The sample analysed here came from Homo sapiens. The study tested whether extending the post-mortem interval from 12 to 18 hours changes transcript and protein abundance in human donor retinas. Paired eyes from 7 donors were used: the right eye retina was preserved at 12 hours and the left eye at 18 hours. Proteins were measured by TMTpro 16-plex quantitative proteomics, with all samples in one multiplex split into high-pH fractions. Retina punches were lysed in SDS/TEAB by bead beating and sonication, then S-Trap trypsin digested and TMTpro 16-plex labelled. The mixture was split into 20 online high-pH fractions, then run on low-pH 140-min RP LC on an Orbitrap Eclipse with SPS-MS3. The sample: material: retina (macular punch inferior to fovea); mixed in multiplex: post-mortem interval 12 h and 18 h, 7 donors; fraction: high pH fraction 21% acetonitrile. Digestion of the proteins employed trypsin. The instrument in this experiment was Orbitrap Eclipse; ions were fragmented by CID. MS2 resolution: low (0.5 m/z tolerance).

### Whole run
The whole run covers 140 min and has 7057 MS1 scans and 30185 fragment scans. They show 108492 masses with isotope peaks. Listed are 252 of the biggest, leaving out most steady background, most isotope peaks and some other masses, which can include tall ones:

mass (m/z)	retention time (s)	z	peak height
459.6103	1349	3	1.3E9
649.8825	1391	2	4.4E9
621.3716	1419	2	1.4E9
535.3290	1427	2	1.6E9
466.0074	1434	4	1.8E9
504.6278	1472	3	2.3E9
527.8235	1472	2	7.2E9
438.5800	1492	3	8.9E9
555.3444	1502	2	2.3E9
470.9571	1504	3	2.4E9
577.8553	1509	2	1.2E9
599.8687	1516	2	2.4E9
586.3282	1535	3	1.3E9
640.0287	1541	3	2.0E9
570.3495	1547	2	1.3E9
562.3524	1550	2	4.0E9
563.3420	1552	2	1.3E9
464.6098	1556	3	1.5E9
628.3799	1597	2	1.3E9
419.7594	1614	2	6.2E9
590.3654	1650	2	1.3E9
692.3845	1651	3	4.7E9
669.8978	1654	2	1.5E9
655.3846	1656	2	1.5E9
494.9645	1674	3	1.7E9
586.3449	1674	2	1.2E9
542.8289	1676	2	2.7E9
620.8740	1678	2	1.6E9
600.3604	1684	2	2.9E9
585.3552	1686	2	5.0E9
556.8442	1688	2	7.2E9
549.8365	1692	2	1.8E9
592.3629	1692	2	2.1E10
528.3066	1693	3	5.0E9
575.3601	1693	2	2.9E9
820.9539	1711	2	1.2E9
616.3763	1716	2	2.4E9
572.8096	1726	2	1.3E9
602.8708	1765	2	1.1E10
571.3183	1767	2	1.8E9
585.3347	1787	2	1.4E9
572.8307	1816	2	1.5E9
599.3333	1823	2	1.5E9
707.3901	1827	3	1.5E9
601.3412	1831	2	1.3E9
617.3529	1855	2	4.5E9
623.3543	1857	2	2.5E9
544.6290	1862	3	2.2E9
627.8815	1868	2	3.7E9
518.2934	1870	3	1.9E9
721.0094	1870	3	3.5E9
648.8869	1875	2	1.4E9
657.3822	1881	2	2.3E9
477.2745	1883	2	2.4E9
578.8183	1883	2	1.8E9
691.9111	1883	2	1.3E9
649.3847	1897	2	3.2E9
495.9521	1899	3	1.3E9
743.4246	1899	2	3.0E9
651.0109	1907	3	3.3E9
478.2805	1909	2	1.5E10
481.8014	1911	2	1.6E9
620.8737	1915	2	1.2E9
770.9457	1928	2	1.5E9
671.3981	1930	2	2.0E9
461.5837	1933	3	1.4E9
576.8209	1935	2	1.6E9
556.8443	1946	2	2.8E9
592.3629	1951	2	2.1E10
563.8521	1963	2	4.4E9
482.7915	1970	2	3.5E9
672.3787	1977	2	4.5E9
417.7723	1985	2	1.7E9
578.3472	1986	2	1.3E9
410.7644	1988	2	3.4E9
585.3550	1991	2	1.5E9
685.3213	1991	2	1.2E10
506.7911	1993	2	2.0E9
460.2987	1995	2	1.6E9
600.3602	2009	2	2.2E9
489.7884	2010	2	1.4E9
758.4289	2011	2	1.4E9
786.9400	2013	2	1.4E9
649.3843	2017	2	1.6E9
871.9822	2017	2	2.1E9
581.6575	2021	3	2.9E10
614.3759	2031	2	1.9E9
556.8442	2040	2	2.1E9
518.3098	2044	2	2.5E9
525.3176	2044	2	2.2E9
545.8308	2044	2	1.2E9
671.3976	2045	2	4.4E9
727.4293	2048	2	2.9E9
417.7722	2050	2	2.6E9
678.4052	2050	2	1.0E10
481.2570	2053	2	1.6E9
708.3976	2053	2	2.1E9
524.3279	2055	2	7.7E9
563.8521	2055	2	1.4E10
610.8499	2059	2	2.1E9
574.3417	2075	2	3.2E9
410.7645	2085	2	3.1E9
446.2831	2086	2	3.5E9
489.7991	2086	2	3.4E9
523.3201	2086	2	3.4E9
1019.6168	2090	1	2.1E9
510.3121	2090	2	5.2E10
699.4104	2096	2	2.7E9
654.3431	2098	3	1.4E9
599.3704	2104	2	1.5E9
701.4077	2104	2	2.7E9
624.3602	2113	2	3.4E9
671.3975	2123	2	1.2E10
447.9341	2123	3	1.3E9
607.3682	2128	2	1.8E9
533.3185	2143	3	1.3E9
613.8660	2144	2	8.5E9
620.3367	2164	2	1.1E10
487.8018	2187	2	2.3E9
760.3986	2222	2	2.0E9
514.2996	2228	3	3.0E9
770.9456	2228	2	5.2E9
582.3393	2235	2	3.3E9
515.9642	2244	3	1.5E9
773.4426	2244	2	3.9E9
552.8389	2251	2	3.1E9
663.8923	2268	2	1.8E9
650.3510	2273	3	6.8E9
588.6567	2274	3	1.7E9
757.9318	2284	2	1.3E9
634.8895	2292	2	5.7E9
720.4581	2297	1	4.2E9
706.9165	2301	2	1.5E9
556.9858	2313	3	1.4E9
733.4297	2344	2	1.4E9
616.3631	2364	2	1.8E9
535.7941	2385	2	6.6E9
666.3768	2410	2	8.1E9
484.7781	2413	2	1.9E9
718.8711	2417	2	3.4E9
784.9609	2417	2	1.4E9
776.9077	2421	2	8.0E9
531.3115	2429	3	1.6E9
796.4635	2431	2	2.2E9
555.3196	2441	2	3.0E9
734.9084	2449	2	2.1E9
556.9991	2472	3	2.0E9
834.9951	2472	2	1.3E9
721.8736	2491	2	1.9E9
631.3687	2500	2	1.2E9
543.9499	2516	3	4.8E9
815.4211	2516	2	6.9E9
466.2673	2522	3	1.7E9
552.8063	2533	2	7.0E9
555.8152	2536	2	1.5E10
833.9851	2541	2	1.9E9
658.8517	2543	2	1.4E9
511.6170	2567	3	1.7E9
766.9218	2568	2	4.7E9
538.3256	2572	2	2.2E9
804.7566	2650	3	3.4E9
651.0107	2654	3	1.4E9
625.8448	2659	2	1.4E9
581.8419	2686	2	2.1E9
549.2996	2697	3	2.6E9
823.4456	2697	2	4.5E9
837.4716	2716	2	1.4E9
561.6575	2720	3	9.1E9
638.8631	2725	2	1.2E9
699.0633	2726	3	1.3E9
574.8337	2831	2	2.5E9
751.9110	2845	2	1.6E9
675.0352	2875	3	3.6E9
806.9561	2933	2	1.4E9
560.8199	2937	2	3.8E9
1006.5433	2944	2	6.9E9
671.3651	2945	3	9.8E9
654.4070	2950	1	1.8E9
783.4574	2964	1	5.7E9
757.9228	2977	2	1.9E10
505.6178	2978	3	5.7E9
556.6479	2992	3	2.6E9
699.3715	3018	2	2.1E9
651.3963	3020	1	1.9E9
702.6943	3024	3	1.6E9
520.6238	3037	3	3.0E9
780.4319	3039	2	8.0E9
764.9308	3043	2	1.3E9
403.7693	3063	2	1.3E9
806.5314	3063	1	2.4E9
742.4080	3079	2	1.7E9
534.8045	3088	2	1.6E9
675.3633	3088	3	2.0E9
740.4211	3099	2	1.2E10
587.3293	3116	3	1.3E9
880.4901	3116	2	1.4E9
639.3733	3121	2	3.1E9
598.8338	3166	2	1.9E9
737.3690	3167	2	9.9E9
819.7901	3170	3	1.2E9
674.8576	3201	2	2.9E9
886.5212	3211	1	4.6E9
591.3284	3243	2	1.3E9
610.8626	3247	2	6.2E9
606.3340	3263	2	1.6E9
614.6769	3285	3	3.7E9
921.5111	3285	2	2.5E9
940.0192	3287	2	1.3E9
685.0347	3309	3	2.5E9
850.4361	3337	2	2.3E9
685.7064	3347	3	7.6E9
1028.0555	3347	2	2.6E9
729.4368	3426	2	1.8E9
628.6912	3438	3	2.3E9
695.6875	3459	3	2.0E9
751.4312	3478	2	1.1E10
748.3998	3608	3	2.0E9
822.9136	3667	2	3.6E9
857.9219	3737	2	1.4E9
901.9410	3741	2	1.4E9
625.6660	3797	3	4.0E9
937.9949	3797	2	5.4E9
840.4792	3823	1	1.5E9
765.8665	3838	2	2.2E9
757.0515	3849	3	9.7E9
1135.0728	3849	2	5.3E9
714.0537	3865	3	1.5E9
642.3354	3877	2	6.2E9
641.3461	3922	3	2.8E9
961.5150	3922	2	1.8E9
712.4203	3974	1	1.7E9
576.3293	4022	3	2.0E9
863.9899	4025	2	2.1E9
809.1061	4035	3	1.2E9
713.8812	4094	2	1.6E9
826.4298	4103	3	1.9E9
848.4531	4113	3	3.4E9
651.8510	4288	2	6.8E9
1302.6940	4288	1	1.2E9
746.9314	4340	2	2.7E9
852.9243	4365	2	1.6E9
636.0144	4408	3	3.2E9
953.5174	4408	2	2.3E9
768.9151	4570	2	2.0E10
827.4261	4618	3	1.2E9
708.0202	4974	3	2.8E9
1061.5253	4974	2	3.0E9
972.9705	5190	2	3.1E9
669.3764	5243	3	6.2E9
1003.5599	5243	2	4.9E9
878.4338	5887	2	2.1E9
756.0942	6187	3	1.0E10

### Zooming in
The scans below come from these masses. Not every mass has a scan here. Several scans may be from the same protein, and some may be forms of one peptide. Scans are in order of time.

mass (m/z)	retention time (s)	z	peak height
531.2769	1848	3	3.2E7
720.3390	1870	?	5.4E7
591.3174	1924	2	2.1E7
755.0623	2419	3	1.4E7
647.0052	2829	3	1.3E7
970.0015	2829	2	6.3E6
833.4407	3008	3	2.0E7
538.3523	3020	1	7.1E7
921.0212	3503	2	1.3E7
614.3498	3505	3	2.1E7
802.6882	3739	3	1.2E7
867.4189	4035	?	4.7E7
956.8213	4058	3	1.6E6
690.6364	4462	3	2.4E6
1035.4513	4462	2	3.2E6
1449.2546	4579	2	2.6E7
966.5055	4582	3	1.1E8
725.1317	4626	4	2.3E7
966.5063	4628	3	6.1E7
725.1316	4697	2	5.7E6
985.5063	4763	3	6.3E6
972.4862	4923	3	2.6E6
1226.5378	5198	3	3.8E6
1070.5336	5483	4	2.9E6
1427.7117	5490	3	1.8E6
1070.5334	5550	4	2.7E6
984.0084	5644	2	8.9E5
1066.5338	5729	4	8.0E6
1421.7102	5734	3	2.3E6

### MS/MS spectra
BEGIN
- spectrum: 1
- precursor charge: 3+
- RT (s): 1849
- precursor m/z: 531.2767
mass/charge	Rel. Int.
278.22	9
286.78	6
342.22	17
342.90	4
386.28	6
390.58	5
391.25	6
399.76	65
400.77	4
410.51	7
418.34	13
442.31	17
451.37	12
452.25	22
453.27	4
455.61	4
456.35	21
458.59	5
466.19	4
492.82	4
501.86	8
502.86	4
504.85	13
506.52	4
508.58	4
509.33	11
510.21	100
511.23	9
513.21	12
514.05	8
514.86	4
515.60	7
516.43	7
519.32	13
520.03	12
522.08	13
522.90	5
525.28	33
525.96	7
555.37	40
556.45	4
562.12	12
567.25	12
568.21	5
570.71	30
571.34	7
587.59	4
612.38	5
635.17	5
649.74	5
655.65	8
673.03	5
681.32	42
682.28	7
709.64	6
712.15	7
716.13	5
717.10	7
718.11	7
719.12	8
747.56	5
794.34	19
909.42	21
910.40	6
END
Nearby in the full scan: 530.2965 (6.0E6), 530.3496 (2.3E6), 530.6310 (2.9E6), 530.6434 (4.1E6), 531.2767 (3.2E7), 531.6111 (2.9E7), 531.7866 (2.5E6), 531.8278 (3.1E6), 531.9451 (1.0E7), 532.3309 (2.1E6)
Assignments:
y3	452.25
y4	567.25
y5	681.32
y6	794.34
y7	909.42
y8^2	519.32
b1	418.34
b2	555.37
b2^2	278.22
b3^2	342.22
b4^2	399.76
b5^2	456.35
b6^2	513.21
b7^2	570.71
y8-H2O^2	510.21
p-H2O^3	525.28
y3 isotope	453.27
b2 isotope	556.45
y4 isotope	568.21
y5 isotope	682.28
y7 isotope	910.40
What it could be:
  [TMTpro]-LHQDINDYNR	0.99
Source protein: E3 ubiquitin-protein ligase RNF170 (RNF170, Q96K19)

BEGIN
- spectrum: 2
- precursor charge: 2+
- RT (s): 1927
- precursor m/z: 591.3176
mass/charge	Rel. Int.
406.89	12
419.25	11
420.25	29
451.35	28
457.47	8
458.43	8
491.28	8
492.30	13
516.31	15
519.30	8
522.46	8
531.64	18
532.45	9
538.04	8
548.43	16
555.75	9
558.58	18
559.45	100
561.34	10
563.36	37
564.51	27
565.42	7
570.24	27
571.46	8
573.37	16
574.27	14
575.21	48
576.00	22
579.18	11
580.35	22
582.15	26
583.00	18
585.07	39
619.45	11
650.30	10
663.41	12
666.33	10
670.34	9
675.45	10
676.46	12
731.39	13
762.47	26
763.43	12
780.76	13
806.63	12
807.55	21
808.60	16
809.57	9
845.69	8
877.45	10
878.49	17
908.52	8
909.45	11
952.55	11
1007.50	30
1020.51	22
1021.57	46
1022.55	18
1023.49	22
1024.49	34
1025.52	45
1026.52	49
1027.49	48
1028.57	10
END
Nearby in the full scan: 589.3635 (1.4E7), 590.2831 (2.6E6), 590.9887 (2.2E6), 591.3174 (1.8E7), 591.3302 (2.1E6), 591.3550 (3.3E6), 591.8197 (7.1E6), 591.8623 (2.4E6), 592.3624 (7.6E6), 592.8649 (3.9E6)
Assignments:
y5	563.36
y6	650.30
b1	419.25
b3	619.45
b4	676.46
b5	807.55
b6	878.49
b7	1007.50
What it could be:
  [TMTpro]-NLSGMAER	0.85
Source protein: E3 ubiquitin-protein ligase makorin-2 (MKRN2, Q9H000)

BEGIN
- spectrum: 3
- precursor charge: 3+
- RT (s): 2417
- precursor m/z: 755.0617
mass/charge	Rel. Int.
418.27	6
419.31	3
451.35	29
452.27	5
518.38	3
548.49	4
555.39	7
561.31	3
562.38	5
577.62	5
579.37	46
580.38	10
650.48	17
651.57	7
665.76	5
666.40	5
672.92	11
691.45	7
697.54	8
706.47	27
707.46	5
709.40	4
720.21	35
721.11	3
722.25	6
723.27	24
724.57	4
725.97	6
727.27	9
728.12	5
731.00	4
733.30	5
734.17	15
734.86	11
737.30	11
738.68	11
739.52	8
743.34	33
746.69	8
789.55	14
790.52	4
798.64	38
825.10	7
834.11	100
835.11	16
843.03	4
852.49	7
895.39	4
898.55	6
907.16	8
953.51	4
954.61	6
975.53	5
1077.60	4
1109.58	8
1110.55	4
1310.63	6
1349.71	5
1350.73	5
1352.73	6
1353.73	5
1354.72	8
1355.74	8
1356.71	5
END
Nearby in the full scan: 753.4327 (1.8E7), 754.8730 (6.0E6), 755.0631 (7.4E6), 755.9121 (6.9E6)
Assignments:
y1	451.35
y2	579.37
y3	650.48
y5	852.49
y6	953.51
b4	709.40
b6	895.39
b8	1109.58
b8^2	555.39
b10	1310.63
b11^2	706.47
b14^2	843.03
b15^2	907.16
y2-NH3	562.38
b4-H2O	691.45
b11-H2O^2	697.54
b13-H2O^2	798.64
b14-H2O^2	834.11
a3	518.38
y1 isotope	452.27
y2 isotope	580.38
y3 isotope	651.57
b8 isotope	1110.55
What it could be:
  [TMTpro]-GPSYGEDVSNTTTAQK[TMTpro]	0.99
Source protein: Protein PML (PML, P29590)

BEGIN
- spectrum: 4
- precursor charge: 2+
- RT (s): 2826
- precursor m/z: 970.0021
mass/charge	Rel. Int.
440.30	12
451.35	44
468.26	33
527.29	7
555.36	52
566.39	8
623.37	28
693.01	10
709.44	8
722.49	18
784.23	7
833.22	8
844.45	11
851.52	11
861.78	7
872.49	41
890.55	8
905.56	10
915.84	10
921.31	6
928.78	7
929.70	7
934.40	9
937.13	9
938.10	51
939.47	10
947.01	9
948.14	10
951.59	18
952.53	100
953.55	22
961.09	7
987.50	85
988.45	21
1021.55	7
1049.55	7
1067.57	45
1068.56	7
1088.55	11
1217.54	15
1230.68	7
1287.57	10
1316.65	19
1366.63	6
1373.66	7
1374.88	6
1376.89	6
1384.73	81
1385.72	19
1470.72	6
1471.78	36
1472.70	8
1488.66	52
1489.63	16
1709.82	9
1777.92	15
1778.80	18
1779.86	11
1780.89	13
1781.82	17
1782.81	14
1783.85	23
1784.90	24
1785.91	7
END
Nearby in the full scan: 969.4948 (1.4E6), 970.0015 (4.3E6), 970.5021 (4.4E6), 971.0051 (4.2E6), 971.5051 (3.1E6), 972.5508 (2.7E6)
Assignments:
y1	451.35
y2	566.39
y3	623.37
y4	722.49
y5	851.52
y6	952.53
y7	1067.57
y8	1230.68
y9	1287.57
y10	1384.73
y10^2	693.01
y11	1471.78
b1	468.26
b2	555.36
b4	709.44
b5	872.49
b6	987.50
b7	1088.55
b8	1217.54
b9	1316.65
b10	1373.66
b11	1488.66
y7-H2O	1049.55
y10-H2O	1366.63
b11-H2O	1470.72
a1	440.30
a2	527.29
a5	844.45
p-H2O^2	961.09
y6 isotope	953.55
b6 isotope	988.45
y7 isotope	1068.56
y10 isotope	1385.72
y11 isotope	1472.70
b11 isotope	1489.63
What it could be:
  [TMTpro]-YSPGYN[Deamidated]TEVGDK[TMTpro]	0.99
Source protein: NADH dehydrogenase [ubiquinone] 1 alpha subcomplex subunit 10, mitochondrial (NDUFA10, O95299)

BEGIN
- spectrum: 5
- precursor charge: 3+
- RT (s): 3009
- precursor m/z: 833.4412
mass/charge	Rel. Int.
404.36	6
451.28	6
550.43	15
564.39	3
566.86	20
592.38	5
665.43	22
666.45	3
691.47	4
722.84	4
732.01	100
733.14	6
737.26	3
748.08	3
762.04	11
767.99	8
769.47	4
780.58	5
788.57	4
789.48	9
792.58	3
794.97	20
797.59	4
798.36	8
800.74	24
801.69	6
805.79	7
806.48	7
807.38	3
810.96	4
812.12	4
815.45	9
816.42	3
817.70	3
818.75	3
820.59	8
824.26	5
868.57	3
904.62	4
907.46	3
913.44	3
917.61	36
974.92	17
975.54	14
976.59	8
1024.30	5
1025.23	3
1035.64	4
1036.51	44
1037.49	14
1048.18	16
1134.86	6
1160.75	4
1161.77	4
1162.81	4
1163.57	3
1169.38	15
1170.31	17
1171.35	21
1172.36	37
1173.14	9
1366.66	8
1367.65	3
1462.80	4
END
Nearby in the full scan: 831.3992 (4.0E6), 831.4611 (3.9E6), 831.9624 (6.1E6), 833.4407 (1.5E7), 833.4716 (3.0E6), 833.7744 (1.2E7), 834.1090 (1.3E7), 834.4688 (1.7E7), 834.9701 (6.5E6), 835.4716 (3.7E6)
Assignments:
y1	451.28
y2	550.43
y3	665.43
y6	976.59
y7^2	566.86
y10	1462.80
y10^2	732.01
y11^2	789.48
y13^2	904.62
y16^2	1048.18
b1	404.36
b3	592.38
b4	691.47
b5	820.59
b7	1036.51
b10	1366.66
b11^2	762.04
b14^2	917.61
b15^2	974.92
a3	564.39
y3 isotope	666.45
b7 isotope	1037.49
b10 isotope	1367.65
What it could be:
  [TMTpro]-VGMVETN[Deamidated]SQDRPVDDVK[TMTpro]	0.98
Source protein: Peptidyl-prolyl cis-trans isomerase-like 1 (PPIL1, Q9Y3C6)

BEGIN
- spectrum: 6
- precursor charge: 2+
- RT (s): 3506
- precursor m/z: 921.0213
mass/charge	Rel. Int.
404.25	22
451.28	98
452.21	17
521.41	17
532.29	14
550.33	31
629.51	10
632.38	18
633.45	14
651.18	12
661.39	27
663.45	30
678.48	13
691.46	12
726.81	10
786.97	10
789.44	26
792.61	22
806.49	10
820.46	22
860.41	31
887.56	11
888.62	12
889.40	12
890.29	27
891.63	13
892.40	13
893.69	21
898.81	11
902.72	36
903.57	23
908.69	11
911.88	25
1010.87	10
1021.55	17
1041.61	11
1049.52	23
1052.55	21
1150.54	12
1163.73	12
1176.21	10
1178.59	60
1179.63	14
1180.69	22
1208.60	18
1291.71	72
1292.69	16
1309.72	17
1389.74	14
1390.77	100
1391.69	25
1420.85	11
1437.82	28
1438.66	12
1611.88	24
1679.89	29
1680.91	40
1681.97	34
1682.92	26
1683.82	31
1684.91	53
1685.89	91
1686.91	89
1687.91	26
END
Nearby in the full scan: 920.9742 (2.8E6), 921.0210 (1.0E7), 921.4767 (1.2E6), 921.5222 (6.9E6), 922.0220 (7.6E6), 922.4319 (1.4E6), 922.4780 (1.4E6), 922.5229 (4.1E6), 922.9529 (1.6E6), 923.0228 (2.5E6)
Assignments:
y1	451.28
y2	550.33
y3	663.45
y4	792.61
y6	1052.55
y7	1180.69
y8	1309.72
y9	1437.82
b1	404.25
b2	532.29
b3	661.39
b4	789.44
b6	1049.52
b7	1178.59
b8	1291.71
b9	1390.77
a6	1021.55
a7	1150.54
p-H2O^2	911.88
y1 isotope	452.21
b7 isotope	1179.63
b9 isotope	1391.69
y9 isotope	1438.66
What it could be:
  [TMTpro]-VQEQEMELVK[TMTpro]	0.99
Source protein: Echinoderm microtubule-associated protein-like 3 (EML3, Q32P44)

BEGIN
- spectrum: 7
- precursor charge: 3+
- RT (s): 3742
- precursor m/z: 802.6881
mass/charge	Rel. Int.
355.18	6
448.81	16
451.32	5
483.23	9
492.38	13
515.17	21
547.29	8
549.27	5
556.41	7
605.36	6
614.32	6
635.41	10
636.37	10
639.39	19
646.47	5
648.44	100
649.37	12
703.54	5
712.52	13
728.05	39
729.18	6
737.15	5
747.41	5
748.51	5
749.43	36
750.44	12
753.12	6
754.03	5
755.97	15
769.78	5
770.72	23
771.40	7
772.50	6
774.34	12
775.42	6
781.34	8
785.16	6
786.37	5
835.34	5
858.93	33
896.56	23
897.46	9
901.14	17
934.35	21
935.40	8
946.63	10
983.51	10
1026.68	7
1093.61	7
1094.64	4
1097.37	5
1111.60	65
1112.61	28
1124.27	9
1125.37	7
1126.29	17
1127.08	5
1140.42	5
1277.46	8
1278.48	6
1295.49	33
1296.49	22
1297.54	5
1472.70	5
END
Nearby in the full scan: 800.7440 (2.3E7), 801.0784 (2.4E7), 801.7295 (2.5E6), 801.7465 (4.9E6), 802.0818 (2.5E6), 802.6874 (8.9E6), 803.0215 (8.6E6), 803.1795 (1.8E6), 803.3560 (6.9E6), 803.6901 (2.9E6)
Assignments:
y3	355.18
y4	515.17
y5	614.32
y6	774.34
y7	934.35
y8	1097.37
y8^2	549.27
y10	1295.49
y10^2	648.44
y11^2	712.52
y12^2	755.97
b4	749.43
b5	896.56
b5^2	448.81
b6	983.51
b6^2	492.38
b7	1111.60
b10	1472.70
b13^2	946.63
b14^2	1026.68
b16^2	1126.29
y10-H2O^2	639.39
b7-H2O	1093.61
b9-H2O^2	646.47
b10-H2O^2	728.05
b4 isotope	750.44
y6 isotope	775.42
b5 isotope	897.46
y7 isotope	935.40
b7 isotope	1112.61
y10 isotope	1296.49
What it could be:
  [TMTpro]-DTDLFSQPTYC[Carbamidomethyl]C[Carbamidomethyl]VC[Carbamidomethyl]AQH	0.99
Source protein: Diacylglycerol kinase epsilon (DGKE, P52429)

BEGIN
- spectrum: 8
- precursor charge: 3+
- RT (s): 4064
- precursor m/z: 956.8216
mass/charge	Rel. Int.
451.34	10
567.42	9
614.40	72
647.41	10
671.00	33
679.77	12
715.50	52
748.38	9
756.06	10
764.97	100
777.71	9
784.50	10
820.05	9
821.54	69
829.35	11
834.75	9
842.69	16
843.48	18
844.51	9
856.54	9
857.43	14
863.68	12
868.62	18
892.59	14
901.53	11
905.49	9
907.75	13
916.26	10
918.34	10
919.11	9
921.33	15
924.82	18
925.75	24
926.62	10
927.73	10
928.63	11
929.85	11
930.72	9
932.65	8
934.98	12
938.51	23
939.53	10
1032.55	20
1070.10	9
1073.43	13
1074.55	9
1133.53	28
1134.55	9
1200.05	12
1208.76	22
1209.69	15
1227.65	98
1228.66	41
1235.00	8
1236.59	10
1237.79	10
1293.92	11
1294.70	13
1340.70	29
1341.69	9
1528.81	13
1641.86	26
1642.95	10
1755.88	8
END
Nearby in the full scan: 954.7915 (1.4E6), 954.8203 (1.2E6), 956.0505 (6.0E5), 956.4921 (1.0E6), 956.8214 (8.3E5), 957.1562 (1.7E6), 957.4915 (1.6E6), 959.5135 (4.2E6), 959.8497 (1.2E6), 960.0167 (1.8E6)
Assignments:
y5	647.41
y6	748.38
y9	1073.43
y11	1227.65
y11^2	614.40
y12	1340.70
y15^2	784.50
y16^2	820.05
y17^2	868.62
b8	901.53
b9	1032.55
b10	1133.53
b13^2	679.77
b15	1528.81
b15^2	764.97
b16	1641.86
b16^2	821.54
y7-H2O	843.48
b13-H2O^2 or y12^2	671.00
b14^2 or b6	715.50
y14^2 or b15-H2O^2	756.06
y9 isotope	1074.55
b10 isotope	1134.55
y11 isotope	1228.66
y12 isotope	1341.69
b16 isotope	1642.95
What it could be:
  [TMTpro]-GAGPGAEGMTPAGAVLPGDPLTSQEQR	0.99
Source protein: PDZ domain-containing protein 2 (PDZD2, O15018)

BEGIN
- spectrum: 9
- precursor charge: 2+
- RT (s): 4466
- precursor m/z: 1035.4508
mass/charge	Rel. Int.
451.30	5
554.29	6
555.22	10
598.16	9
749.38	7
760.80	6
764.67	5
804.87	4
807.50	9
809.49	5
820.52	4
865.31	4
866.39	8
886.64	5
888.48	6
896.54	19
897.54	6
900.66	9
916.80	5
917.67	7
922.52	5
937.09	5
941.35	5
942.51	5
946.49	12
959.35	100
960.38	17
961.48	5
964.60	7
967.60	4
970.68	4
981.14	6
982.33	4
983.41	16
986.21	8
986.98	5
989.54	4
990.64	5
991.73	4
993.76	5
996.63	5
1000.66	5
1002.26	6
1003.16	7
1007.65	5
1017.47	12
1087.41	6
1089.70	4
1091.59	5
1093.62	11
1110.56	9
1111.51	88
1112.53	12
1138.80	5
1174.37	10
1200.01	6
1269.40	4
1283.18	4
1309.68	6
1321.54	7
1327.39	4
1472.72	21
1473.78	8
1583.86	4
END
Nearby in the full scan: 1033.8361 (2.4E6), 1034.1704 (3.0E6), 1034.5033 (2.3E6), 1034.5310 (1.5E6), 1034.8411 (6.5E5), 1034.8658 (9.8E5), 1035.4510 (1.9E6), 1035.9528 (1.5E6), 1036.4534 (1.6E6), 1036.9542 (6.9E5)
Against scan 7, the neutral mass is about 336.16 Da lighter. Shared peaks include that scan's b4, b5, b6, b7 and b10. Shifted by that mass: scan 7's y7 to 598.16 (y4 here), y10 to 959.35 (y7 here).
Assignments:
y4	598.16
y7	959.35
y8	1087.41
y9	1174.37
y10	1321.54
b4	749.38
b5	896.54
b6	983.41
b7	1111.51
b9	1309.68
b10	1472.72
y7-H2O	941.35
b7-H2O	1093.62
b5 isotope	897.54
y7 isotope	960.38
b7 isotope	1112.53
b10 isotope	1473.78
What it could be:
  [TMTpro]-DTDLFSQPTYC[Carbamidomethyl]C[Carbamidomethyl]VC[Carbamidomethyl]	0.90
Source protein: Diacylglycerol kinase epsilon (DGKE, P52429)

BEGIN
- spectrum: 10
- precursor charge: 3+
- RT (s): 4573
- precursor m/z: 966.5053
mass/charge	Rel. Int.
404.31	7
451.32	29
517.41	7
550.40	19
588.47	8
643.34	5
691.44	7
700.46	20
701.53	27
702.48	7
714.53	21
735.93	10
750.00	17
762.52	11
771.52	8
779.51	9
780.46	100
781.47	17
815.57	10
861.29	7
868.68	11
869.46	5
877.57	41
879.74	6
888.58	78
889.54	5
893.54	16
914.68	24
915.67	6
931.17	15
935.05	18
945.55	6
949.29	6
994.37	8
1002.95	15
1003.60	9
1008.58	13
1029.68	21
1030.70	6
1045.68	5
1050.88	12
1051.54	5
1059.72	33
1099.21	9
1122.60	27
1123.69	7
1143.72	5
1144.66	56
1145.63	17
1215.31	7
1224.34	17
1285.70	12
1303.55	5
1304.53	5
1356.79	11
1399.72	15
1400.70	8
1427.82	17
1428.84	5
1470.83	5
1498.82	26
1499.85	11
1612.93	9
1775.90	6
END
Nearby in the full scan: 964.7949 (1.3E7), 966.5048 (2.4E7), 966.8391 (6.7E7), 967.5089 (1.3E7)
Assignments:
y1	451.32
y2	550.40
y4	780.46
y5	893.54
y6	1008.58
y7	1122.60
y8	1285.70
y8^2	643.34
y9	1399.72
y9^2	700.46
y10	1470.83
y10^2	735.93
y11^2	771.52
y13^2	877.57
y14^2	935.05
y17^2	1099.21
b1	404.31
b2	517.41
b3	588.47
b4	701.53
b5	815.57
b6	914.68
b7	1029.68
b8	1144.66
b10	1356.79
b11	1427.82
b11^2	714.53
b12	1498.82
b12^2	750.00
b13	1612.93
b14	1775.90
b14^2	888.58
b15^2	945.55
b16^2	1002.95
b17^2	1059.72
b20^2	1224.34
y13-H2O^2	868.68
b20-H2O^2	1215.31
y11-H2O^2 or y4-H2O	762.52
b4 isotope	702.48
y4 isotope	781.47
b6 isotope	915.67
b7 isotope	1030.70
y7 isotope	1123.69
b8 isotope	1145.63
y9 isotope	1400.70
b11 isotope	1428.84
b12 isotope	1499.85
What it could be:
  [TMTpro]-VIAINVDDPDAANYNDIN[Deamidated]DVK[TMTpro]	0.95
Source protein: Inorganic pyrophosphatase (PPA1, Q15181)

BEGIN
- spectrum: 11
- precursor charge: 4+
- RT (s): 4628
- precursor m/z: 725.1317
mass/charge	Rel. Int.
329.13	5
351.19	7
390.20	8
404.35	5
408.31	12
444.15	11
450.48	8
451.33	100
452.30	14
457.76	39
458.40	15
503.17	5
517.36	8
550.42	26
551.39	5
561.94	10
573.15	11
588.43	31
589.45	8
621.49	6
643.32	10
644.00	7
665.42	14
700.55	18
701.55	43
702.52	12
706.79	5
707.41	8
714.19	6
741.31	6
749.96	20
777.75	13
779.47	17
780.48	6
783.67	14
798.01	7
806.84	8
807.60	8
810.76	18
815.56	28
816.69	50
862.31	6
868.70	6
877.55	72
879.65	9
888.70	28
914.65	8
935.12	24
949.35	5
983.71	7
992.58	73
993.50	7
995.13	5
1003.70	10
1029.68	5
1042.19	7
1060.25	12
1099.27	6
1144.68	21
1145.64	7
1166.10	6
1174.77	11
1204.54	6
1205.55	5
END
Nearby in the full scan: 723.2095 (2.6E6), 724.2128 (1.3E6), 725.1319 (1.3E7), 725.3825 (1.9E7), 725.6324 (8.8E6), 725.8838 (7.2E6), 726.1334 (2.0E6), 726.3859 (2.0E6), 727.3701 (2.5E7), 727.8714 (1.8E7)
Same neutral mass as scan 10, in a different charge state. A modification may sit on another residue here, which would move the fragments between the two sites. The peaks in common include scan 10's b14^2, y1, y2, y8^2, y9^2, y13^2, y14^2 and y17^2.
Assignments:
y1	451.33
y2	550.42
y3	665.42
y4	779.47
y7^2	561.94
y8^2	643.32
y9^2	700.55
y13^2	877.55
y14^2	935.12
y15^2	992.58
y16^2	1042.19
y17^2	1099.27
b1	404.35
b2	517.36
b3	588.43
b4	701.55
b5	815.56
b5^2	408.31
b6	914.65
b6^2	457.76
b7	1029.68
b8	1144.68
b12^2	749.96
b13^2	806.84
b14^2	888.70
b16^2	1003.70
b17^2	1060.25
b19^2	1174.77
b13-H2O^2	798.01
b14-H2O^2	879.65
y1 isotope	452.30
y2 isotope	551.39
b3 isotope	589.45
b4 isotope	702.52
y4 isotope	780.48
b8 isotope	1145.64
What it could be:
  [TMTpro]-VIAINVDDPDAANYN[Deamidated]DINDVK[TMTpro]	0.85
  [TMTpro]-VIAINVDDPDAAN[Deamidated]YNDINDVK[TMTpro]	0.10
Source protein: Inorganic pyrophosphatase (PPA1, Q15181)

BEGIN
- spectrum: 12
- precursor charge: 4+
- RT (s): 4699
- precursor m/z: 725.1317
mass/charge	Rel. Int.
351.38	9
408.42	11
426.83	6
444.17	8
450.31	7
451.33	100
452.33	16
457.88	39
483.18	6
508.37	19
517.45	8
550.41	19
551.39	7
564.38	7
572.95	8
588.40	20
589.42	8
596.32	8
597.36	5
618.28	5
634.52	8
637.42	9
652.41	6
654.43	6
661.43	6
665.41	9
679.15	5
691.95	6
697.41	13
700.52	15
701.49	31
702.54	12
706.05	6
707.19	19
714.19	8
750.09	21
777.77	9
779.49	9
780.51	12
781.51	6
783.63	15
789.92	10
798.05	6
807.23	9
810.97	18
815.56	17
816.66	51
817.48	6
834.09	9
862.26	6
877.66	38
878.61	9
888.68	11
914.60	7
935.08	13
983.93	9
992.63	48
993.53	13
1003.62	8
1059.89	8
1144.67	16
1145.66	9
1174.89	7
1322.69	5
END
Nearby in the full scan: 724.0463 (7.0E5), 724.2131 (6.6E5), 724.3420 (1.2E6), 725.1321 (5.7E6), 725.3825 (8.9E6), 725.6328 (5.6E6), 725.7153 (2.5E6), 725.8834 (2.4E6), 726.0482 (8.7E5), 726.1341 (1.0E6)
Assignments:
y1	451.33
y2	550.41
y3	665.41
y4	779.49
y9^2	700.52
y13^2	877.66
y14^2	935.08
y15^2	992.63
b2	517.45
b3	588.40
b4	701.49
b4^2	351.38
b5	815.56
b5^2	408.42
b6	914.60
b6^2	457.88
b8	1144.67
b12^2	750.09
b16^2	1003.62
y15-NH3^2 or y15-H2O^2	983.93
y1 isotope	452.33
y2 isotope	551.39
b3 isotope	589.42
b4 isotope	702.54
b8 isotope	1145.66
What it could be:
  [TMTpro]-VIAINVDDPDAAN[Deamidated]YNDINDVK[TMTpro]	0.45
  [TMTpro]-VIAINVDDPDAANYN[Deamidated]DINDVK[TMTpro]	0.40
  [TMTpro]-VIAINVDDPDAANYNDIN[Deamidated]DVK[TMTpro]	0.05
Source protein: Inorganic pyrophosphatase (PPA1, Q15181)

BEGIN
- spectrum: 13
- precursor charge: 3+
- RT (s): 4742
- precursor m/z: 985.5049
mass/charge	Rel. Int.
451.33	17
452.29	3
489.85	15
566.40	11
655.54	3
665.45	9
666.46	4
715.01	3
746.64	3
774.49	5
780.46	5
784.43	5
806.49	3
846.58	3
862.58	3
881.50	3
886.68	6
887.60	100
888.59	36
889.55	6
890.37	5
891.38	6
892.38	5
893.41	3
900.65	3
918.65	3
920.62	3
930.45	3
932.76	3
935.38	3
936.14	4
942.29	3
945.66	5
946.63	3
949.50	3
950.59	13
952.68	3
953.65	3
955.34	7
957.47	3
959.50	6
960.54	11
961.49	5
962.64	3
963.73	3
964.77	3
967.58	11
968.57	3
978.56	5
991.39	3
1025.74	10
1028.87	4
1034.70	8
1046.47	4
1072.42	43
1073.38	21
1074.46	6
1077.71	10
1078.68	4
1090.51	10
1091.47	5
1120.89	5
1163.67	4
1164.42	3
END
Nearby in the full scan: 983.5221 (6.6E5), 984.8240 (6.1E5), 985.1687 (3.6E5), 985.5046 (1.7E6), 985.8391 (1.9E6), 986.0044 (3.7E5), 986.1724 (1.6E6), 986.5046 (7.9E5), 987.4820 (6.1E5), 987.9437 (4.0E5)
Assignments:
y1	451.33
y2	566.40
y3	665.45
y4	780.46
y5	881.50
y6	978.56
y6^2	489.85
y7	1077.71
b5	774.49
b6	887.60
y6-H2O	960.54
y16-H2O^2	1025.74
b7-NH3	967.58
y1 isotope	452.29
y3 isotope	666.46
b6 isotope	888.59
y6-H2O isotope	961.49
b7-NH3 isotope	968.57
y7 isotope	1078.68
What it could be:
  [TMTpro]-AIVDALPPPC[Carbamidomethyl]ESAC[Trioxidation]TVPTDVDK[TMTpro]	0.35
Source protein: Inorganic pyrophosphatase (PPA1, Q15181), if the peptide is right

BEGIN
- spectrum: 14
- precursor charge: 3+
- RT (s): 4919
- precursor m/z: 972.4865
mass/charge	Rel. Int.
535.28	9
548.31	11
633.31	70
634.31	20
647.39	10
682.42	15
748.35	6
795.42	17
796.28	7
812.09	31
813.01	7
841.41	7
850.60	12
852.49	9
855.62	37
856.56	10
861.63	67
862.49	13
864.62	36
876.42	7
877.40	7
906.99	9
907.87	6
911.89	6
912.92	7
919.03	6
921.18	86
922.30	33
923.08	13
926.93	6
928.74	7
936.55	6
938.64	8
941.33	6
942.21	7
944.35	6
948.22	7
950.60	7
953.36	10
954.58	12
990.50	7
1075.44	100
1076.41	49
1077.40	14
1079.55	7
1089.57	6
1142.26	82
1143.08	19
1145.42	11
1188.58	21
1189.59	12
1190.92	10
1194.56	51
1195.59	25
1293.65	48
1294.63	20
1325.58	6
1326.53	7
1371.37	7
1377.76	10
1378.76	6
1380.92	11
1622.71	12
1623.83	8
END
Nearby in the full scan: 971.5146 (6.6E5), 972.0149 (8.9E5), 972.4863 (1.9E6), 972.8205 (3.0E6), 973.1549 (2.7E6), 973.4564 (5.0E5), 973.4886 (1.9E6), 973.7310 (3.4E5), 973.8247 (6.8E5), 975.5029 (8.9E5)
Assignments:
y5	633.31
y6	748.35
y7	877.40
y9	1075.44
y10	1188.58
y11	1325.58
y14	1622.71
y14^2	812.09
y15^2	861.63
y16^2	919.03
b2	535.28
b3	682.42
b4	795.42
b5	852.49
b7	1079.55
b8	1194.56
b9	1293.65
b9^2	647.39
b13^2	864.62
b14^2	921.18
b18^2	1142.26
b22^2	1371.37
b13-H2O^2	855.62
b19^2 or y21^2	1190.92
y5 isotope	634.31
b4 isotope	796.28
y9 isotope	1076.41
y10 isotope	1189.59
b8 isotope	1195.59
b9 isotope	1294.63
y14 isotope	1623.83
What it could be:
  [TMTpro]-DDFLGQVDVPLSHLPTEDPTMER	0.99
Source protein: E3 ubiquitin-protein ligase NEDD4-like (NEDD4L, Q96PU5)

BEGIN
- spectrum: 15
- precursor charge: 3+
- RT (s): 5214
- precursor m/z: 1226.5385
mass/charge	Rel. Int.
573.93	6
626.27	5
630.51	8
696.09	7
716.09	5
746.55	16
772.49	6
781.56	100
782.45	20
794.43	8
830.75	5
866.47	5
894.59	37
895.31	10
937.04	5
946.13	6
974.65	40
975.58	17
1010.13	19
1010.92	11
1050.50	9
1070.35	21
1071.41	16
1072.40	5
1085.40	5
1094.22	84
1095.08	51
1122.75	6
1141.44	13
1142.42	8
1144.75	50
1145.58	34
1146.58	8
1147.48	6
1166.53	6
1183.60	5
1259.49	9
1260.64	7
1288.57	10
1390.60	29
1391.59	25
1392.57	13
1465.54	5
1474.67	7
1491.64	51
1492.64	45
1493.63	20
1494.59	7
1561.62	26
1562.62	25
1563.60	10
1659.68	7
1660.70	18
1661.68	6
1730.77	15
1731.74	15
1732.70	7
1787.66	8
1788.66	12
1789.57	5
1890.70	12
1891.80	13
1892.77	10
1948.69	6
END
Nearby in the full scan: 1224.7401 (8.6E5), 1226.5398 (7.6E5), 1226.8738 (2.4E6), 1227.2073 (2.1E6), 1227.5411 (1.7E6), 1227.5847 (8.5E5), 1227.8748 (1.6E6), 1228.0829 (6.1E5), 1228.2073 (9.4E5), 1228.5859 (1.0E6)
Assignments:
y9	1070.35
y10	1141.44
y14	1561.62
y14^2	781.56
y16	1787.66
y16^2	894.59
y17^2	974.65
y18^2	1010.13
y20^2	1094.22
y21^2	1144.75
b7	1259.49
b8	1390.60
b9	1491.64
b9^2	746.55
b11	1659.68
b12	1730.77
b13	1890.70
y14-H2O^2	772.49
b9-NH3	1474.67
y9 isotope	1071.41
y10 isotope	1142.42
b7 isotope	1260.64
b8 isotope	1391.59
b9 isotope	1492.64
y14 isotope	1562.62
b12 isotope	1731.74
b13 isotope	1891.80
What it could be:
  [TMTpro]-C[Carbamidomethyl]EYLM[Oxidation]ELMTPAAC[Carbamidomethyl]PEPPPEAPTEDDHDEL	0.90
Source protein: Glucosidase 2 subunit beta (PRKCSH, P14314)

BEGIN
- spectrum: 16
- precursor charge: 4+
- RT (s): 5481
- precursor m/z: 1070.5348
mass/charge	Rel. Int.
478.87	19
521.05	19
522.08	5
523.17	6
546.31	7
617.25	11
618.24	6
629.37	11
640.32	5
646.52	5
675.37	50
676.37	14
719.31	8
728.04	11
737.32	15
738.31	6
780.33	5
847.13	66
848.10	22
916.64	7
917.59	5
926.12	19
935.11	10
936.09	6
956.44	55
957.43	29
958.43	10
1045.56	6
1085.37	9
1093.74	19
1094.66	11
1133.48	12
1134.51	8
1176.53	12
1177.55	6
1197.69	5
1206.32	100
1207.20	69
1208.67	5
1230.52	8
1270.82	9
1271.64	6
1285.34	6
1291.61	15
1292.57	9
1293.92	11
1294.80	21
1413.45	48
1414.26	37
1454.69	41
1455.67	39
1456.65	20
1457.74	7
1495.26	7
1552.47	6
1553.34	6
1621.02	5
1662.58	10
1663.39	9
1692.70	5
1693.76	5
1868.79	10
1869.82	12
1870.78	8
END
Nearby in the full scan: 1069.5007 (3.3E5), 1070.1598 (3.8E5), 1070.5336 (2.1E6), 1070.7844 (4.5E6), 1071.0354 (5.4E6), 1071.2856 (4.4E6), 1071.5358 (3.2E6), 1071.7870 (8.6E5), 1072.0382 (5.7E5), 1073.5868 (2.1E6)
Assignments:
y5	629.37
y8	956.44
y8^2	478.87
y9	1085.37
y16	1692.70
y16^2	847.13
y21^2	1093.74
y23^2	1206.32
y24^2	1270.82
y27^2	1413.45
y29^2	1552.47
b3	546.31
b4	675.37
b7	916.64
b9	1176.53
b10	1291.61
b11	1454.69
b11^2	728.04
b15	1868.79
b15^2	935.11
b22^2	1293.92
b30^2	1662.58
b8-H2O	1045.56
b22-H2O^2	1285.34
b4 isotope	676.37
b7 isotope	917.59
y8 isotope	957.43
b9 isotope	1177.55
b10 isotope	1292.57
b11 isotope	1455.67
y16 isotope	1693.76
b15 isotope	1869.82
What it could be:
  [TMTpro]-GLAEPGSFLDYPSTEPQPGPELPPGDGALEPETPM[Oxidation]LPR	0.90
Source protein: Reticulon-1 (RTN1, Q16799)

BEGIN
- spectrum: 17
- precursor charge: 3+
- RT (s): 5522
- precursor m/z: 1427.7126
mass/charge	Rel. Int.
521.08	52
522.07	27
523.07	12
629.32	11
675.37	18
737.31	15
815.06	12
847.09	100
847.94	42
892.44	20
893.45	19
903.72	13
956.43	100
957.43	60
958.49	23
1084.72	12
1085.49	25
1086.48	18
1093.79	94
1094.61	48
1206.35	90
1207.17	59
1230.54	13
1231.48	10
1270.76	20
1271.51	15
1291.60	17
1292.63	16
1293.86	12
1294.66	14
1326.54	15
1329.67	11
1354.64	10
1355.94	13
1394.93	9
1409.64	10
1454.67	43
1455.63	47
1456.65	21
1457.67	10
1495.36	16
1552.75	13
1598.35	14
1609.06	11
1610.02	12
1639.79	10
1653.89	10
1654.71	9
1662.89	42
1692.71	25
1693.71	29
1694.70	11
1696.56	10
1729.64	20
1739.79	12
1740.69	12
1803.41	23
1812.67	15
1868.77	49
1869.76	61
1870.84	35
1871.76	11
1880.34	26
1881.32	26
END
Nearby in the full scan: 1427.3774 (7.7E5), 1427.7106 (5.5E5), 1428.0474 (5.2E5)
Assignments:
y5	629.32
y8	956.43
y9	1085.49
y12	1326.54
y16	1692.71
y16^2	847.09
y21^2	1093.79
y23^2	1206.35
y24^2	1270.76
y30^2	1609.06
b4	675.37
b10	1291.60
b11	1454.67
b14	1739.79
b15	1868.77
y8 isotope	957.43
y9 isotope	1086.48
b10 isotope	1292.63
b11 isotope	1455.63
y16 isotope	1693.71
b14 isotope	1740.69
b15 isotope	1869.76
What it could be:
  [TMTpro]-GLAEPGSFLDYPSTEPQPGPELPPGDGALEPETPM[Oxidation]LPR selected as M+2	0.35
  [TMTpro]-GLAEPGSFLDYPSTEPQ[Deamidated]PGPELPPGDGALEPETPM[Oxidation]LPR selected as M+1	0.30
  [TMTpro]-GLAEPGSFLDYPSTEPQPGPELPPGDGALEPETPMLP[Oxidation]R selected as M+2	0.10
  [TMTpro]-GLAEPGSFLDYPSTEPQPGPELPPGDGALEPETP[Oxidation]MLPR selected as M+2	0.10
Source protein: Reticulon-1 (RTN1, Q16799)

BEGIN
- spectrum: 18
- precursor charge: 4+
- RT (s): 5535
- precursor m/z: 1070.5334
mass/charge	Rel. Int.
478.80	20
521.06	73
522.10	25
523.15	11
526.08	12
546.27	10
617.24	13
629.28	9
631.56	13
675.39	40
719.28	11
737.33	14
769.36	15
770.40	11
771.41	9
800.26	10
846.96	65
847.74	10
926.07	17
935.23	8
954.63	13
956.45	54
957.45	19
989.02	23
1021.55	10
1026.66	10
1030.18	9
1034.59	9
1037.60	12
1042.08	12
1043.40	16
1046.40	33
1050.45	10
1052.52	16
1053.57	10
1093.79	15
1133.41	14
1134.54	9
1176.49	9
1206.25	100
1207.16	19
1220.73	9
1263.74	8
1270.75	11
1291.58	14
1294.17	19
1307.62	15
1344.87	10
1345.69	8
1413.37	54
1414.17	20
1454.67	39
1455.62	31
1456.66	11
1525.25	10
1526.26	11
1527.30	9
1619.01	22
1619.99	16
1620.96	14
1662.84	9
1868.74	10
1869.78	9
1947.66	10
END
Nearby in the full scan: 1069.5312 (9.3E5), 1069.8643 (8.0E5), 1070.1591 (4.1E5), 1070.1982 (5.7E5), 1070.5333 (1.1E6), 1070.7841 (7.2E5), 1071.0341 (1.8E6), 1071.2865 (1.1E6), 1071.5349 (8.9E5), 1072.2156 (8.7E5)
Same precursor as scan 16. Shared peaks include scan 16's y5, y8, y8^2, y16^2, y21^2, y23^2, y24^2 and y27^2.
Assignments:
y5	629.28
y8	956.45
y8^2	478.80
y16^2	846.96
y21^2	1093.79
y23^2	1206.25
y24^2	1270.75
y27^2	1413.37
b3	546.27
b4	675.39
b9	1176.49
b10	1291.58
b11	1454.67
b15	1868.74
b22^2	1294.17
a10	1263.74
y8 isotope	957.45
b11 isotope	1455.62
b15 isotope	1869.78
What it could be:
  [TMTpro]-GLAEPGSFLDYPSTEPQPGPELPPGDGALEPETPM[Oxidation]LPR	0.90
Source protein: Reticulon-1 (RTN1, Q16799)

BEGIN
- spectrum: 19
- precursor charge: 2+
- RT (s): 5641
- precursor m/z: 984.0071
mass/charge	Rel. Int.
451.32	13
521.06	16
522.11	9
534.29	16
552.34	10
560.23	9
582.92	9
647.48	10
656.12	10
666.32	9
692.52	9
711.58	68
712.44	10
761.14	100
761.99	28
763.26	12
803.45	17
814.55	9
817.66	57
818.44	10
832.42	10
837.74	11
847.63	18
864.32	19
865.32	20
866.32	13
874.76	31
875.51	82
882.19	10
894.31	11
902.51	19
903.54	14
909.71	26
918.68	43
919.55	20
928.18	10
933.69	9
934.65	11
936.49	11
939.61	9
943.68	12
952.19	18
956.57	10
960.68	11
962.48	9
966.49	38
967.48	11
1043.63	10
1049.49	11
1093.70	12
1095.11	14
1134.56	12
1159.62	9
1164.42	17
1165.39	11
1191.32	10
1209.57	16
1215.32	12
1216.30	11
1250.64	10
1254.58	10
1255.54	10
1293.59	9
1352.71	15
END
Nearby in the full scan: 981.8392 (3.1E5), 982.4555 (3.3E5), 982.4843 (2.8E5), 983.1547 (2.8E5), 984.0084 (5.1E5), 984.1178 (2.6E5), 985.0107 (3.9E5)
Assignments:
b3	666.32
b5	902.51
b6	1049.49
b8	1293.59
b9^2	711.58
b10^2	761.14
b11^2	817.66
b4 or y7	803.45
y8 or b13^2	918.68
y10 or b7	1164.42
b5 isotope	903.54
What it could be:
  [TMTpro]-FVDHVFDEQVIDSL	0.99
Source protein: Dolichyl-diphosphooligosaccharide--protein glycosyltransferase subunit 1 (RPN1, P04843)

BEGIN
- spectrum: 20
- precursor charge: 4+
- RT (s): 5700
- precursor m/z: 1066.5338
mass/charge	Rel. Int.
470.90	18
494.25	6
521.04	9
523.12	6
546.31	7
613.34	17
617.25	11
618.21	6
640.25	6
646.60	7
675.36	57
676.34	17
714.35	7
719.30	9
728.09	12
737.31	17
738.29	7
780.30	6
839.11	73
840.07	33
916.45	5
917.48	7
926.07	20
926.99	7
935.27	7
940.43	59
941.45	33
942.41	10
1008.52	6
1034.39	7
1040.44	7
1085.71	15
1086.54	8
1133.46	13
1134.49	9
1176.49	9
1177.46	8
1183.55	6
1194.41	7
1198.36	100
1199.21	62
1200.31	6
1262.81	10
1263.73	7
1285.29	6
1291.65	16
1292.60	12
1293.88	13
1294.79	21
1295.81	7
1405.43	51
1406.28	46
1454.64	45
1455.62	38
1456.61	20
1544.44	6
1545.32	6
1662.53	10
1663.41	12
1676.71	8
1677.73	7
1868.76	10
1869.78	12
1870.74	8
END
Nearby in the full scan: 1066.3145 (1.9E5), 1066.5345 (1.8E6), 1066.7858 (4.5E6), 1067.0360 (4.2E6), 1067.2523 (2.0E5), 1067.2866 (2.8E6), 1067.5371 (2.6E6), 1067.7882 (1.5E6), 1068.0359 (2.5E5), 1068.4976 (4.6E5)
Compared with scan 18, this peptide measures about 16.00 Da lighter. Shared peaks include that scan's b3, b4, b9, b10, b11 and b15. Shifted by that mass, divided by the ion's charge: scan 18's y5 to 613.34, y8 to 940.43, y8^2 to 470.90, y16^2 to 839.11, y21^2 to 1085.71.
Assignments:
y5	613.34
y6	714.35
y8	940.43
y8^2	470.90
y16	1676.71
y16^2	839.11
y19^2	1008.52
y21^2	1085.71
y23^2	1198.36
y24^2	1262.81
y27^2	1405.43
y29^2	1544.44
b3	546.31
b4	675.36
b7	916.45
b9	1176.49
b10	1291.65
b11	1454.64
b11^2	728.09
b15	1868.76
b30^2	1662.53
b22-H2O^2	1285.29
b4 isotope	676.34
y8 isotope	941.45
b9 isotope	1177.46
b11 isotope	1455.62
y16 isotope	1677.73
b15 isotope	1869.78
What it could be:
  [TMTpro]-GLAEPGSFLDYPSTEPQPGPELPPGDGALEPETPMLPR	0.90
Source protein: Reticulon-1 (RTN1, Q16799)

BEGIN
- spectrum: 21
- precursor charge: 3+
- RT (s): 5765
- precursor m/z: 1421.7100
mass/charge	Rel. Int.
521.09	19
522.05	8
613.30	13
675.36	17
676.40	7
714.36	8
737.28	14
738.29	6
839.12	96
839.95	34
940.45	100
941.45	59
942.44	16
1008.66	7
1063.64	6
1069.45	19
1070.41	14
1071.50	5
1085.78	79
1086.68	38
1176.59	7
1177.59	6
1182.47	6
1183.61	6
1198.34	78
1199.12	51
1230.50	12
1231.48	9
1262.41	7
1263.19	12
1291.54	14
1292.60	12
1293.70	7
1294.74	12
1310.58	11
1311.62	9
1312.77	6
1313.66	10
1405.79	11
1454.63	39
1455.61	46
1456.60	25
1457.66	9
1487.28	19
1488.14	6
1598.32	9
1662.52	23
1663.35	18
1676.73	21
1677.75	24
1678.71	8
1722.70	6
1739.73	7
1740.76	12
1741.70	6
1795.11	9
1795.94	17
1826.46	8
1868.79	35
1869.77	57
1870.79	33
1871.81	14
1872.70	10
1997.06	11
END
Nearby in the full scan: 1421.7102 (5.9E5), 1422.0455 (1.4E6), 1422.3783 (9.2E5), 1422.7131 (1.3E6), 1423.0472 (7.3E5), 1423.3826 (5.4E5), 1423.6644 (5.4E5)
Same neutral mass as scan 20, in a different charge state. Shared peaks include scan 20's y6, y8, y16, y16^2, y19^2, y21^2, y23^2 and y24^2.
Assignments:
y5	613.30
y6	714.36
y8	940.45
y9	1069.45
y10	1182.47
y12	1310.58
y16	1676.73
y16^2	839.12
y19^2	1008.66
y21^2	1085.78
y23^2	1198.34
y24^2	1262.41
y34^2	1795.11
b4	675.36
b8	1063.64
b9	1176.59
b10	1291.54
b11	1454.63
b14	1739.73
b15	1868.79
b30^2	1662.52
b4 isotope	676.40
y8 isotope	941.45
y9 isotope	1070.41
b9 isotope	1177.59
y12 isotope	1311.62
y16 isotope	1677.75
What it could be:
  [TMTpro]-GLAEPGSFLDYPSTEPQPGPELPPGDGALEPETPMLPR	0.90
Source protein: Reticulon-1 (RTN1, Q16799)

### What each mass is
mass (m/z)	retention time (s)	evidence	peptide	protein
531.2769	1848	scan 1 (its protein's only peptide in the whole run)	[TMTpro]-LHQDINDYNR	RNF170 (rests on one peptide)
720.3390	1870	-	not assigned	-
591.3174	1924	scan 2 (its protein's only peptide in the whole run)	[TMTpro]-NLSGMAER	MKRN2 (rests on one peptide)
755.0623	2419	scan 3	[TMTpro]-GPSYGEDVSNTTTAQK[TMTpro]	PML
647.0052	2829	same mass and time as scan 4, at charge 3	[TMTpro]-YSPGYN[Deamidated]TEVGDK[TMTpro]	NDUFA10
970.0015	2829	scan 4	[TMTpro]-YSPGYN[Deamidated]TEVGDK[TMTpro]	NDUFA10
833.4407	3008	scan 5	[TMTpro]-VGMVETN[Deamidated]SQDRPVDDVK[TMTpro]	PPIL1
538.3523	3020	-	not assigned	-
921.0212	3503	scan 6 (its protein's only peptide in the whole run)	[TMTpro]-VQEQEMELVK[TMTpro]	EML3 (rests on one peptide)
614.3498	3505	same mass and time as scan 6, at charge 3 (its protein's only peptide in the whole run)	[TMTpro]-VQEQEMELVK[TMTpro]	EML3 (rests on one peptide)
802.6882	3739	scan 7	[TMTpro]-DTDLFSQPTYC[Carbamidomethyl]C[Carbamidomethyl]VC[Carbamidomethyl]AQH	DGKE
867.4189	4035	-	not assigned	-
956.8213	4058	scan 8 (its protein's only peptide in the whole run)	[TMTpro]-GAGPGAEGMTPAGAVLPGDPLTSQEQR	PDZD2 (rests on one peptide)
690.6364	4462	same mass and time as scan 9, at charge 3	[TMTpro]-DTDLFSQPTYC[Carbamidomethyl]C[Carbamidomethyl]VC[Carbamidomethyl]	DGKE
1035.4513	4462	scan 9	[TMTpro]-DTDLFSQPTYC[Carbamidomethyl]C[Carbamidomethyl]VC[Carbamidomethyl]	DGKE
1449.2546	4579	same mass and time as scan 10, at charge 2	[TMTpro]-VIAINVDDPDAANYNDIN[Deamidated]DVK[TMTpro]	PPA1
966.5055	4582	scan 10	[TMTpro]-VIAINVDDPDAANYNDIN[Deamidated]DVK[TMTpro]	PPA1
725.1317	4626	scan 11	[TMTpro]-VIAINVDDPDAANYN[Deamidated]DINDVK[TMTpro] (site uncertain)	PPA1
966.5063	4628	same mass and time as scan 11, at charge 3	[TMTpro]-VIAINVDDPDAANYN[Deamidated]DINDVK[TMTpro] (site uncertain)	PPA1
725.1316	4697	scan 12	[TMTpro]-VIAINVDDPDAAN[Deamidated]YNDINDVK[TMTpro] (site uncertain)	PPA1
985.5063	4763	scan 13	[TMTpro]-AIVDALPPPC[Carbamidomethyl]ESAC[Trioxidation]TVPTDVDK[TMTpro] (only a guess)	PPA1, if the peptide is right
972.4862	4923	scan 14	[TMTpro]-DDFLGQVDVPLSHLPTEDPTMER	NEDD4L
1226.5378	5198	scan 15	[TMTpro]-C[Carbamidomethyl]EYLM[Oxidation]ELMTPAAC[Carbamidomethyl]PEPPPEAPTEDDHDEL	PRKCSH
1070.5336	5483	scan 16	[TMTpro]-GLAEPGSFLDYPSTEPQPGPELPPGDGALEPETPM[Oxidation]LPR	RTN1
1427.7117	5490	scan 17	[TMTpro]-GLAEPGSFLDYPSTEPQPGPELPPGDGALEPETPM[Oxidation]LPR selected as M+2 (modification uncertain)	RTN1
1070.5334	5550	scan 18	[TMTpro]-GLAEPGSFLDYPSTEPQPGPELPPGDGALEPETPM[Oxidation]LPR	RTN1
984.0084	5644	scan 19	[TMTpro]-FVDHVFDEQVIDSL	RPN1
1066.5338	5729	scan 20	[TMTpro]-GLAEPGSFLDYPSTEPQPGPELPPGDGALEPETPMLPR	RTN1
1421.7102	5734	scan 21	[TMTpro]-GLAEPGSFLDYPSTEPQPGPELPPGDGALEPETPMLPR	RTN1

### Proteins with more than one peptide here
- Scans 7 and 9: 2 peptides of Diacylglycerol kinase epsilon (DGKE, P52429). These scans cover residues 64-80 of its 567 residues.